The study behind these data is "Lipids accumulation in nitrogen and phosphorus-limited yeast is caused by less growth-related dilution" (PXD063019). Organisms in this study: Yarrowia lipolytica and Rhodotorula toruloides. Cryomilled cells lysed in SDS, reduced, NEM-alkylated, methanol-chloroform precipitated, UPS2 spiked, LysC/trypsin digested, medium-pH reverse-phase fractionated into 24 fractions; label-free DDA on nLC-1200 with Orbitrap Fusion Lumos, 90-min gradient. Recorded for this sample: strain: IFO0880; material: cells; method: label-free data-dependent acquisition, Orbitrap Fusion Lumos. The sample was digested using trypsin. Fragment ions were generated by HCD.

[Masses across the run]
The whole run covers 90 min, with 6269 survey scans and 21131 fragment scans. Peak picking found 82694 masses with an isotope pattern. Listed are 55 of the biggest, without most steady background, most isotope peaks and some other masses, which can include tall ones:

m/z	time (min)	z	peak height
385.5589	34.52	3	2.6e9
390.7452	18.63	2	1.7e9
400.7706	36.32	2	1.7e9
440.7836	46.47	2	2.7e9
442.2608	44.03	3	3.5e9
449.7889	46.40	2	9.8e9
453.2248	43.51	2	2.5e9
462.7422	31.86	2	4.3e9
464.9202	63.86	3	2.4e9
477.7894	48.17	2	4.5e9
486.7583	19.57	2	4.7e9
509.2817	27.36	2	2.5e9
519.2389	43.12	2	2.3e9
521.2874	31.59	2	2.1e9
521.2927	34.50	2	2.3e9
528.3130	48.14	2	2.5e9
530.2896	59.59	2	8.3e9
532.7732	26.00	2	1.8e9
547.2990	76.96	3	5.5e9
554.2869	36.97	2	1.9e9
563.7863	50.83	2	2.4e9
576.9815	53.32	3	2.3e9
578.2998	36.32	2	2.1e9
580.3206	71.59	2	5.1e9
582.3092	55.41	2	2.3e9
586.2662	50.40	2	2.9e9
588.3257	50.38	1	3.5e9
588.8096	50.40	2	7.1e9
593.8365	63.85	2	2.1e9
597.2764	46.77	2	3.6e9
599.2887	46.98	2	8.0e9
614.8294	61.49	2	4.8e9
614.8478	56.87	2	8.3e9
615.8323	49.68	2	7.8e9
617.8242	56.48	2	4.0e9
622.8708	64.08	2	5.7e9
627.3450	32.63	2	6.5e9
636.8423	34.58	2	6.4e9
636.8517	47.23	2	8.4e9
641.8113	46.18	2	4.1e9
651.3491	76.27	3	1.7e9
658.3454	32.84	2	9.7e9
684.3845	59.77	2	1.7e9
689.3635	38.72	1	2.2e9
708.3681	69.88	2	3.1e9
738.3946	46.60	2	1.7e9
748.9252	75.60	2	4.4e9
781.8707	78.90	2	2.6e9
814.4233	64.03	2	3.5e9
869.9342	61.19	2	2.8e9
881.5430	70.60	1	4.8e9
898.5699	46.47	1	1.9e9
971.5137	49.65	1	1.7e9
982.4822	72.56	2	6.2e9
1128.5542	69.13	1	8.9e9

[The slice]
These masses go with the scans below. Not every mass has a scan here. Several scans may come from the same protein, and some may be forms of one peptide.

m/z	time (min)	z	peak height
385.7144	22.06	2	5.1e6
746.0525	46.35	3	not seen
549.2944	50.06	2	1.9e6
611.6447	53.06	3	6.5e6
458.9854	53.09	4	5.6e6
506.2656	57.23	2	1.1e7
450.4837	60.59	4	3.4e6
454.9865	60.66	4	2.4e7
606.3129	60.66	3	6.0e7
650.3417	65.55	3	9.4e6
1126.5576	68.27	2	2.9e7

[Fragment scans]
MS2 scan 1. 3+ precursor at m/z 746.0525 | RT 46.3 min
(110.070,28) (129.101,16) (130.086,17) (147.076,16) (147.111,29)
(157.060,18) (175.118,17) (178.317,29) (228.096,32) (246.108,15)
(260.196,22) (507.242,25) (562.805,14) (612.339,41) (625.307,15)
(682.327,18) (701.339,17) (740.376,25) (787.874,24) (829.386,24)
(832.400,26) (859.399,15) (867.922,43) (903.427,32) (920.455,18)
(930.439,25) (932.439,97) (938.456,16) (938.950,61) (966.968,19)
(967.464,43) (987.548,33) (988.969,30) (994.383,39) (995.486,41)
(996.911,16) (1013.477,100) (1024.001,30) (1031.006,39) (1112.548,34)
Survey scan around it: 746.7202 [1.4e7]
Fragment annotation: 147.111 (y1), 260.196 (y2), 987.548 (y9), 562.805 (y10^2), 612.339 (y11^2), 1013.477 (b8), 507.242 (b8^2), 1112.548 (b9), 625.307 (b10^2), 682.327 (b11^2), 832.400 (b14^2), 867.922 (b15^2), 932.439 (b16^2), 988.969 (b17^2), 129.101 (y1-H2O), 130.086 (y1-NH3), 787.874 (b13-H2O^2), 859.399 (b15-NH3^2), 740.376 (p-NH3^3), 110.070 (immonium H)
Candidate: RHQTFVEDVHNQTAAEILK
Probability: 99%
From: BY PROTMAP: gi|472588267|gb|EMS25739.1| NADH dehydrogenase (Ubiquinone) Fe-S protein 2 [Rhodosporidium toruloides NP11] gi|647396053|emb|CDR38075.1| RHTO0S03e03004g1_1 [Rhodosporidium toruloides] (FGENESH: predicted gene_8.153, A0A0K3CIH4)

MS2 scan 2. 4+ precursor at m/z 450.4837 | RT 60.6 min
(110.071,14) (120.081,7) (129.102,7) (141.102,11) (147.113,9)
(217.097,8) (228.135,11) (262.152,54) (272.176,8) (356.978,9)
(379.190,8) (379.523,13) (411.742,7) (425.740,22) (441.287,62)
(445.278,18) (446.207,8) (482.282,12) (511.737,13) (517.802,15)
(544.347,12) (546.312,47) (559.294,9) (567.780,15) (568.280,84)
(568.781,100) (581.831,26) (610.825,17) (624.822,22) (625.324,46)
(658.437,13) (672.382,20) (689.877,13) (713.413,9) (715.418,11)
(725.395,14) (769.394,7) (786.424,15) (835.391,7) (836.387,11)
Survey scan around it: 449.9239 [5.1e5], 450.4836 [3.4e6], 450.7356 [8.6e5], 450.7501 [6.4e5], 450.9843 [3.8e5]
Fragment annotation: 262.152 (y2), 713.413 (b7), 425.740 (b8^2), 482.282 (b9^2), 517.802 (b10^2), 546.312 (b11^2), 581.831 (b12^2), 769.394 (b15^2), 110.071 (immonium H), 120.081 (immonium F)
Candidate: IRAPGFAHLAGAD(-18.01)FMSR
Probability: 35%
From: BY PROTMAP: gi|472588267|gb|EMS25739.1| NADH dehydrogenase (Ubiquinone) Fe-S protein 2 [Rhodosporidium toruloides NP11] gi|647396053|emb|CDR38075.1| RHTO0S03e03004g1_1 [Rhodosporidium toruloides] (FGENESH: predicted gene_8.153, A0A0K3CIH4), if the peptide is right

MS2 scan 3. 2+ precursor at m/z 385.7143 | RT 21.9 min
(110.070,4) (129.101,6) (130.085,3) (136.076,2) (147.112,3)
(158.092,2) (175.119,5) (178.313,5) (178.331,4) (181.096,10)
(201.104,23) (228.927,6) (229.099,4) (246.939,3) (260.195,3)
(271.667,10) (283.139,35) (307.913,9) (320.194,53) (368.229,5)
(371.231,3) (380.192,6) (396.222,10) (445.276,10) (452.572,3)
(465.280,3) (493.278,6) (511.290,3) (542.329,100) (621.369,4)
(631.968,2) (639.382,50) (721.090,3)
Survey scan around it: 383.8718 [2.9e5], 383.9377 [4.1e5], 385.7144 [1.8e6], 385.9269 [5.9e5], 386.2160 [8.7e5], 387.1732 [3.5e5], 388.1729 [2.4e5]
Fragment annotation: 147.112 (y1), 260.195 (y2), 445.276 (y4), 542.329 (y5), 271.667 (y5^2), 639.382 (y6), 320.194 (y6^2), 229.099 (b2), 129.101 (y1-H2O), 130.085 (y1-NH3), 371.231 (y3-NH3), 201.104 (a2), 283.139 (int. PGQ), 380.192 (int. PPGQ), 396.222 (int. PGQI), 493.278 (int. PPGQI)
Candidate: MPPGQIK
Probability: 99%
From: BY PROTMAP: gi|472588267|gb|EMS25739.1| NADH dehydrogenase (Ubiquinone) Fe-S protein 2 [Rhodosporidium toruloides NP11] gi|647396053|emb|CDR38075.1| RHTO0S03e03004g1_1 [Rhodosporidium toruloides] (FGENESH: predicted gene_8.153, A0A0K3CIH4)

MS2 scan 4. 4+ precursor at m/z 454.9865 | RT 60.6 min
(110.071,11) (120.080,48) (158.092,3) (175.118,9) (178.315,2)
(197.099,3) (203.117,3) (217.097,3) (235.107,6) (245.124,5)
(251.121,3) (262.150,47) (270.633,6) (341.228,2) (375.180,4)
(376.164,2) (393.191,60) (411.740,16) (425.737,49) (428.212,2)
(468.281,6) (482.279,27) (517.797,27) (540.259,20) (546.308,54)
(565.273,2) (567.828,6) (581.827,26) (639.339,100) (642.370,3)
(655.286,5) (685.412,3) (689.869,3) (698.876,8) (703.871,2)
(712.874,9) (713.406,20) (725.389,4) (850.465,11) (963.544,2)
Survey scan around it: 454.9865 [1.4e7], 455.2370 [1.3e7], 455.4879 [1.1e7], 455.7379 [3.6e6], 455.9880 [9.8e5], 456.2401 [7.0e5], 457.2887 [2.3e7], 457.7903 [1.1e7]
Fragment annotation: 175.118 (y1), 262.150 (y2), 393.191 (y3), 197.099 (y3^2), 540.259 (y4), 270.633 (y4^2), 655.286 (y5), 341.228 (b3), 642.370 (b6), 713.406 (b7), 850.465 (b8), 425.737 (b8^2), 963.544 (b9), 482.279 (b9^2), 517.797 (b10^2), 546.308 (b11^2), 581.827 (b12^2), 639.339 (b13^2), 712.874 (b14^2), 158.092 (y1-NH3), 245.124 (y2-NH3), 375.180 (y3-H2O), 376.164 (y3-NH3), 703.871 (b14-H2O^2), 685.412 (a7), 110.071 (immonium H), 120.080 (immonium F)
Candidate: IRAPGFAHLAGADFMSR
Probability: 99%
From: BY PROTMAP: gi|472588267|gb|EMS25739.1| NADH dehydrogenase (Ubiquinone) Fe-S protein 2 [Rhodosporidium toruloides NP11] gi|647396053|emb|CDR38075.1| RHTO0S03e03004g1_1 [Rhodosporidium toruloides] (FGENESH: predicted gene_8.153, A0A0K3CIH4)

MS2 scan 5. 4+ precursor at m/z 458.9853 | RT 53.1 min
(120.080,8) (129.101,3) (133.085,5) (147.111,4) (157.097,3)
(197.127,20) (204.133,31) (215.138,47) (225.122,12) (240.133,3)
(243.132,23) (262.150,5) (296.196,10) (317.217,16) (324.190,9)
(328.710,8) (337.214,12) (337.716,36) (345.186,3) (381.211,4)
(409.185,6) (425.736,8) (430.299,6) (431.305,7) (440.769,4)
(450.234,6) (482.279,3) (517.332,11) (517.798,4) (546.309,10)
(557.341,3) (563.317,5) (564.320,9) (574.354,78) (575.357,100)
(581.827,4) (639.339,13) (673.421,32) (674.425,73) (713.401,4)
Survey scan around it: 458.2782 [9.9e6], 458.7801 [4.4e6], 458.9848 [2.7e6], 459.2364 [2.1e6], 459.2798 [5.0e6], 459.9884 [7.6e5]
Relative to scan 4, the neutral mass is about 16.00 Da heavier. The peaks in common include that scan's b7, b8^2, b9^2, b10^2, b11^2, b12^2, b13^2 and y2. Moved by the same mass: that scan's y3 to 409.185.
Fragment annotation: 262.150 (y2), 409.185 (y3), 713.401 (b7), 425.736 (b8^2), 482.279 (b9^2), 517.798 (b10^2), 546.309 (b11^2), 581.827 (b12^2), 639.339 (b13^2), 345.186 (y3-CH4SO), 120.080 (immonium F)
Candidate: IRAPGFAHLAGADFM(+15.99)SR
Probability: 90%
From: BY PROTMAP: gi|472588267|gb|EMS25739.1| NADH dehydrogenase (Ubiquinone) Fe-S protein 2 [Rhodosporidium toruloides NP11] gi|647396053|emb|CDR38075.1| RHTO0S03e03004g1_1 [Rhodosporidium toruloides] (FGENESH: predicted gene_8.153, A0A0K3CIH4)

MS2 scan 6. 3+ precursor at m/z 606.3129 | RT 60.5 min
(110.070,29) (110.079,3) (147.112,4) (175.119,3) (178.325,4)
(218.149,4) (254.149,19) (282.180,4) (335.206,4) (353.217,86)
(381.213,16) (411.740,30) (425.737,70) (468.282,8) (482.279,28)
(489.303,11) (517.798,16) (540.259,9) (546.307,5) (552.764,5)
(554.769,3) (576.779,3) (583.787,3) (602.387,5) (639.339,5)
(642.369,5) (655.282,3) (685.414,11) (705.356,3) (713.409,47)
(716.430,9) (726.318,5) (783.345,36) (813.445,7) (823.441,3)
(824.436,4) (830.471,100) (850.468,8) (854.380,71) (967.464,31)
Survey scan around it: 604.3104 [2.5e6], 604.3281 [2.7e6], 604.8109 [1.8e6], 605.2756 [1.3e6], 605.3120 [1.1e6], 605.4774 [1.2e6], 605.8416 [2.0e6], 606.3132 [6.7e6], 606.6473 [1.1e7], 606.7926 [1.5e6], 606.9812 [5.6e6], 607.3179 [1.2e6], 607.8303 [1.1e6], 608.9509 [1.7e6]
The same neutral mass as scan 4, in a different charge state and at about the same time. Shared peaks include scan 4's b8^2, b9^2, b10^2, b11^2, b13^2, y1, y4 and y5.
Fragment annotation: 175.119 (y1), 540.259 (y4), 655.282 (y5), 726.318 (y6), 783.345 (y7), 854.380 (y8), 967.464 (y9), 552.764 (y10^2), 642.369 (b6), 713.409 (b7), 850.468 (b8), 425.737 (b8^2), 482.279 (b9^2), 517.798 (b10^2), 546.307 (b11^2), 639.339 (b13^2), 685.414 (a7), 110.070 (immonium H)
Candidate: IRAPGFAHLAGADFMSR
Probability: 99%
From: BY PROTMAP: gi|472588267|gb|EMS25739.1| NADH dehydrogenase (Ubiquinone) Fe-S protein 2 [Rhodosporidium toruloides NP11] gi|647396053|emb|CDR38075.1| RHTO0S03e03004g1_1 [Rhodosporidium toruloides] (FGENESH: predicted gene_8.153, A0A0K3CIH4)

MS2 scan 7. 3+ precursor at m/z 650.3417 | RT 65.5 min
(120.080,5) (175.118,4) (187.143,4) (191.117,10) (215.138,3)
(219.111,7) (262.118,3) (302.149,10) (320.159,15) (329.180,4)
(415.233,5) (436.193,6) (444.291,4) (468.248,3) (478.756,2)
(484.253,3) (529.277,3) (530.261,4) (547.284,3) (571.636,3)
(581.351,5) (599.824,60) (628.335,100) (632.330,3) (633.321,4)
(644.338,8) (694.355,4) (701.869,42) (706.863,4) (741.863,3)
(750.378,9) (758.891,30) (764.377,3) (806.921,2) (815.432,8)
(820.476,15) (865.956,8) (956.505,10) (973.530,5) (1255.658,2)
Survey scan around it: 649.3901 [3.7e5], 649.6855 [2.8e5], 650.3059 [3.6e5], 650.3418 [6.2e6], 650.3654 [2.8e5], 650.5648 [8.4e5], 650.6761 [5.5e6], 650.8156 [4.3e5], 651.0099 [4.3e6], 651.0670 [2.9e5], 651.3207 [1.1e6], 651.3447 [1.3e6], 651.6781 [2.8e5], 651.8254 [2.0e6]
Fragment annotation: 175.118 (y1), 444.291 (y4), 581.351 (y5), 820.476 (y8), 973.530 (y9), 599.824 (y11^2), 1255.658 (y12), 628.335 (y12^2), 701.869 (y13^2), 758.891 (y14^2), 815.432 (y15^2), 865.956 (y16^2), 219.111 (b2), 320.159 (b3), 547.284 (b5), 694.355 (b6), 956.505 (y9-NH3), 478.756 (y9-NH3^2), 750.378 (y14-NH3^2), 806.921 (y15-NH3^2), 302.149 (b3-H2O), 415.233 (b4-H2O), 529.277 (b5-H2O), 530.261 (b5-NH3), 191.117 (a2), 644.338 (p-H2O^3), 187.143 (int. TL-CO), 215.138 (int. TL), 262.118 (int. NF), 329.180 (int. TLN), 436.193 (int. GPQH(+15.99)), 120.080 (immonium F)
Candidate: AFTLNFGPQH(+15.99)PAAHGVLR
Probability: 90%
From: BY PROTMAP: gi|472588267|gb|EMS25739.1| NADH dehydrogenase (Ubiquinone) Fe-S protein 2 [Rhodosporidium toruloides NP11] gi|647396053|emb|CDR38075.1| RHTO0S03e03004g1_1 [Rhodosporidium toruloides] (FGENESH: predicted gene_8.153, A0A0K3CIH4)

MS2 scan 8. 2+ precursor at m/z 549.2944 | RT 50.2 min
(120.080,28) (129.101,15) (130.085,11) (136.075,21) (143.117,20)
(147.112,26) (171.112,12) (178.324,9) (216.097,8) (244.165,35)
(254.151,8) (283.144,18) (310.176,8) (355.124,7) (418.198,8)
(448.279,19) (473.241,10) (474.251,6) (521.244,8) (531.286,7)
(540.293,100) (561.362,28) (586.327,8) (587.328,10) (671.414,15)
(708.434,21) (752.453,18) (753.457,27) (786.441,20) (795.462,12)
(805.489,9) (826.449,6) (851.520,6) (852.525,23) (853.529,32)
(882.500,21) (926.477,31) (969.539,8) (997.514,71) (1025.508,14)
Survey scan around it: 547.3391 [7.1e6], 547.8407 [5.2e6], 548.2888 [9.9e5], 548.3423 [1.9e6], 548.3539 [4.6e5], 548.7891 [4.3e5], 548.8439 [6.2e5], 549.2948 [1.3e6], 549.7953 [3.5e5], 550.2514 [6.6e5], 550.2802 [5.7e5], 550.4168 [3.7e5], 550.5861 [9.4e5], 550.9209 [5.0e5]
Fragment annotation: 147.112 (y1), 448.279 (y4), 561.362 (y5), 708.434 (y6), 795.462 (y7), 882.500 (y8), 969.539 (y9), 216.097 (b2), 129.101 (y1-H2O), 130.085 (y1-NH3), 540.293 (p-H2O^2), 120.080 (immonium F)
Candidate: QSSSFLSTIK
Probability: 99%
From: linoleate 8R-lipoxygenase (FGENESH: predicted gene_11.116, A0A0K3CJB8)

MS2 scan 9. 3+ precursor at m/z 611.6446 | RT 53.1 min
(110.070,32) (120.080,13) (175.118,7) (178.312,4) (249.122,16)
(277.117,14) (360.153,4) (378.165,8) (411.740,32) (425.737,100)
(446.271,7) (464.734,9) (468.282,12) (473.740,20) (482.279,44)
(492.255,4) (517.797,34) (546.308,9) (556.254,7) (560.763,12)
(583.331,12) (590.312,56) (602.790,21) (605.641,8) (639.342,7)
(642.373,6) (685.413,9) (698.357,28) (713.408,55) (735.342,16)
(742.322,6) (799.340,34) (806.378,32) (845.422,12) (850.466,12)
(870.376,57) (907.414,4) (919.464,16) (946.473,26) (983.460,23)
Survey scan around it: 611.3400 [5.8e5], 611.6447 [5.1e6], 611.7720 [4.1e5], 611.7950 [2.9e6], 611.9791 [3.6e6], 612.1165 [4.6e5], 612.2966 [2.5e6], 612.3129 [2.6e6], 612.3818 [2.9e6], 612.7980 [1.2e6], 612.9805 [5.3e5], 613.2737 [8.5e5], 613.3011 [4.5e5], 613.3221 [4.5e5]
Same neutral mass as scan 5, at another charge and at about the same time. Recurring here: that scan's b7, b8^2, b9^2, b10^2, b11^2 and b13^2.
Fragment annotation: 175.118 (y1), 556.254 (y4), 742.322 (y6), 799.340 (y7), 870.376 (y8), 983.460 (y9), 560.763 (y10^2), 642.373 (b6), 713.408 (b7), 850.466 (b8), 425.737 (b8^2), 482.279 (b9^2), 517.797 (b10^2), 546.308 (b11^2), 639.342 (b13^2), 492.255 (y4-CH4SO), 735.342 (y7-CH4SO), 806.378 (y8-CH4SO), 919.464 (y9-CH4SO), 685.413 (a7), 590.312 (p-CH4SO^3), 605.641 (p-H2O^3), 110.070 (immonium H), 120.080 (immonium F)
Candidate: IRAPGFAHLAGADFM(+15.99)SR
Probability: 99%
From: BY PROTMAP: gi|472588267|gb|EMS25739.1| NADH dehydrogenase (Ubiquinone) Fe-S protein 2 [Rhodosporidium toruloides NP11] gi|647396053|emb|CDR38075.1| RHTO0S03e03004g1_1 [Rhodosporidium toruloides] (FGENESH: predicted gene_8.153, A0A0K3CIH4)

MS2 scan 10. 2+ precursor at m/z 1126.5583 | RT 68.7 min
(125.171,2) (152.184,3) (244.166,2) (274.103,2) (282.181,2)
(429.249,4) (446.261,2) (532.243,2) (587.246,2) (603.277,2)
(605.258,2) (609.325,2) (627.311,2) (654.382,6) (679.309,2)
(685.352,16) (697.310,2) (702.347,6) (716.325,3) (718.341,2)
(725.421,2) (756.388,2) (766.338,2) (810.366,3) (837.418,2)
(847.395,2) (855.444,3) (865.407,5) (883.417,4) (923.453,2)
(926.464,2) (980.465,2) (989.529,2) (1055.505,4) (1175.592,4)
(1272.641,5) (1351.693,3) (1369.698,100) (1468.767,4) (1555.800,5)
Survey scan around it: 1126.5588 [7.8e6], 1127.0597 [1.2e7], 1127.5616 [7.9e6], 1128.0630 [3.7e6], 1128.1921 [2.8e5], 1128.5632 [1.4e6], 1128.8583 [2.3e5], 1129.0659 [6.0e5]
Fragment annotation: 244.166 (y2), 654.382 (y6), 725.421 (y7), 989.529 (y9), 1175.592 (y11), 1272.641 (y12), 1369.698 (y13), 685.352 (y13^2), 1468.767 (y14), 1555.800 (y15), 883.417 (b8), 980.465 (b9), 1351.693 (y13-H2O), 679.309 (b6-H2O), 766.338 (b7-H2O), 865.407 (b8-H2O), 274.103 (int. SEG), 282.181 (int. API)
Candidate: LFSEGYSVPPGETYAPIEAPK
Probability: 90%
From: BY PROTMAP: gi|472588267|gb|EMS25739.1| NADH dehydrogenase (Ubiquinone) Fe-S protein 2 [Rhodosporidium toruloides NP11] gi|647396053|emb|CDR38075.1| RHTO0S03e03004g1_1 [Rhodosporidium toruloides] (FGENESH: predicted gene_8.153, A0A0K3CIH4)

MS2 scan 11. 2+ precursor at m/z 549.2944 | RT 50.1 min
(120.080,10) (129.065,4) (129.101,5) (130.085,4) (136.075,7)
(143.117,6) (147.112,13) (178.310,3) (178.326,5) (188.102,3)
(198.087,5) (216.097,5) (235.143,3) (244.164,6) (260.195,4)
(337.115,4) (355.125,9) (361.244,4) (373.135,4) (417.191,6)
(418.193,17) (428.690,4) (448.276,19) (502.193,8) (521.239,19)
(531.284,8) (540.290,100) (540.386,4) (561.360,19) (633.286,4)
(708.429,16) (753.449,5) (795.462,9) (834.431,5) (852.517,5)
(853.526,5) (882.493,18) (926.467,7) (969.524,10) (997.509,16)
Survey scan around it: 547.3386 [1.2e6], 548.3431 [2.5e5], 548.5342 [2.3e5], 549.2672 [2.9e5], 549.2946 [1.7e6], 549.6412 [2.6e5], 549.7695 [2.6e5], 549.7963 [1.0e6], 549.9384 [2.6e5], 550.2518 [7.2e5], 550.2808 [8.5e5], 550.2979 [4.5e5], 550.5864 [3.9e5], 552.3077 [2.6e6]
Same precursor as scan 8 and at about the same time. Recurring here: that scan's b2, y1, y4, y5, y6, y7, y8 and y9.
Fragment annotation: 147.112 (y1), 260.195 (y2), 361.244 (y3), 448.276 (y4), 561.360 (y5), 708.429 (y6), 795.462 (y7), 882.493 (y8), 969.524 (y9), 216.097 (b2), 129.101 (y1-H2O), 130.085 (y1-NH3), 198.087 (b2-H2O), 373.135 (b4-NH3), 633.286 (b6-NH3), 188.102 (a2), 540.290 (p-H2O^2), 120.080 (immonium F)
Candidate: QSSSFLSTIK
Probability: 99%
From: linoleate 8R-lipoxygenase (FGENESH: predicted gene_11.116, A0A0K3CJB8)

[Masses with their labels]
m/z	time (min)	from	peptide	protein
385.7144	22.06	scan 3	MPPGQIK	BY PROTMAP: gi|472588267|gb|EMS25739.1| NADH dehydrogenase (Ubiquinone) Fe-S protein 2 [Rhodosporidium toruloides NP11] gi|647396053|emb|CDR38075.1| RHTO0S03e03004g1_1 [Rhodosporidium toruloides] (A0A0K3CIH4)
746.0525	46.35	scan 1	RHQTFVEDVHNQTAAEILK	BY PROTMAP: gi|472588267|gb|EMS25739.1| NADH dehydrogenase (Ubiquinone) Fe-S protein 2 [Rhodosporidium toruloides NP11] gi|647396053|emb|CDR38075.1| RHTO0S03e03004g1_1 [Rhodosporidium toruloides] (A0A0K3CIH4)
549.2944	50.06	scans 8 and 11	QSSSFLSTIK	linoleate 8R-lipoxygenase (A0A0K3CJB8)
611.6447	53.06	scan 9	IRAPGFAHLAGADFM(+15.99)SR	BY PROTMAP: gi|472588267|gb|EMS25739.1| NADH dehydrogenase (Ubiquinone) Fe-S protein 2 [Rhodosporidium toruloides NP11] gi|647396053|emb|CDR38075.1| RHTO0S03e03004g1_1 [Rhodosporidium toruloides] (A0A0K3CIH4)
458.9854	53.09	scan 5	IRAPGFAHLAGADFM(+15.99)SR	BY PROTMAP: gi|472588267|gb|EMS25739.1| NADH dehydrogenase (Ubiquinone) Fe-S protein 2 [Rhodosporidium toruloides NP11] gi|647396053|emb|CDR38075.1| RHTO0S03e03004g1_1 [Rhodosporidium toruloides] (A0A0K3CIH4)
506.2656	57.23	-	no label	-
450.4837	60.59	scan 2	IRAPGFAHLAGAD(-18.01)FMSR (only a guess)	BY PROTMAP: gi|472588267|gb|EMS25739.1| NADH dehydrogenase (Ubiquinone) Fe-S protein 2 [Rhodosporidium toruloides NP11] gi|647396053|emb|CDR38075.1| RHTO0S03e03004g1_1 [Rhodosporidium toruloides] (A0A0K3CIH4), if the peptide is right
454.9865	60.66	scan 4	IRAPGFAHLAGADFMSR	BY PROTMAP: gi|472588267|gb|EMS25739.1| NADH dehydrogenase (Ubiquinone) Fe-S protein 2 [Rhodosporidium toruloides NP11] gi|647396053|emb|CDR38075.1| RHTO0S03e03004g1_1 [Rhodosporidium toruloides] (A0A0K3CIH4)
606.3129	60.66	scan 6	IRAPGFAHLAGADFMSR	BY PROTMAP: gi|472588267|gb|EMS25739.1| NADH dehydrogenase (Ubiquinone) Fe-S protein 2 [Rhodosporidium toruloides NP11] gi|647396053|emb|CDR38075.1| RHTO0S03e03004g1_1 [Rhodosporidium toruloides] (A0A0K3CIH4)
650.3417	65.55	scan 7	AFTLNFGPQH(+15.99)PAAHGVLR	BY PROTMAP: gi|472588267|gb|EMS25739.1| NADH dehydrogenase (Ubiquinone) Fe-S protein 2 [Rhodosporidium toruloides NP11] gi|647396053|emb|CDR38075.1| RHTO0S03e03004g1_1 [Rhodosporidium toruloides] (A0A0K3CIH4)
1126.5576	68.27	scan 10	LFSEGYSVPPGETYAPIEAPK	BY PROTMAP: gi|472588267|gb|EMS25739.1| NADH dehydrogenase (Ubiquinone) Fe-S protein 2 [Rhodosporidium toruloides NP11] gi|647396053|emb|CDR38075.1| RHTO0S03e03004g1_1 [Rhodosporidium toruloides] (A0A0K3CIH4)

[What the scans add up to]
- Scans 1, 3, 4, 5, 6, 7, 9 and 10: 5 peptides of BY PROTMAP: gi|472588267|gb|EMS25739.1| NADH dehydrogenase (Ubiquinone) Fe-S protein 2 [Rhodosporidium toruloides NP11] gi|647396053|emb|CDR38075.1| RHTO0S03e03004g1_1 [Rhodosporidium toruloides] (FGENESH: predicted gene_8.153, A0A0K3CIH4). These scans cover residues 60-78, 89-106, 361-367, 394-414 and 434-450 of its 473 residues. Scan 2 may belong here too.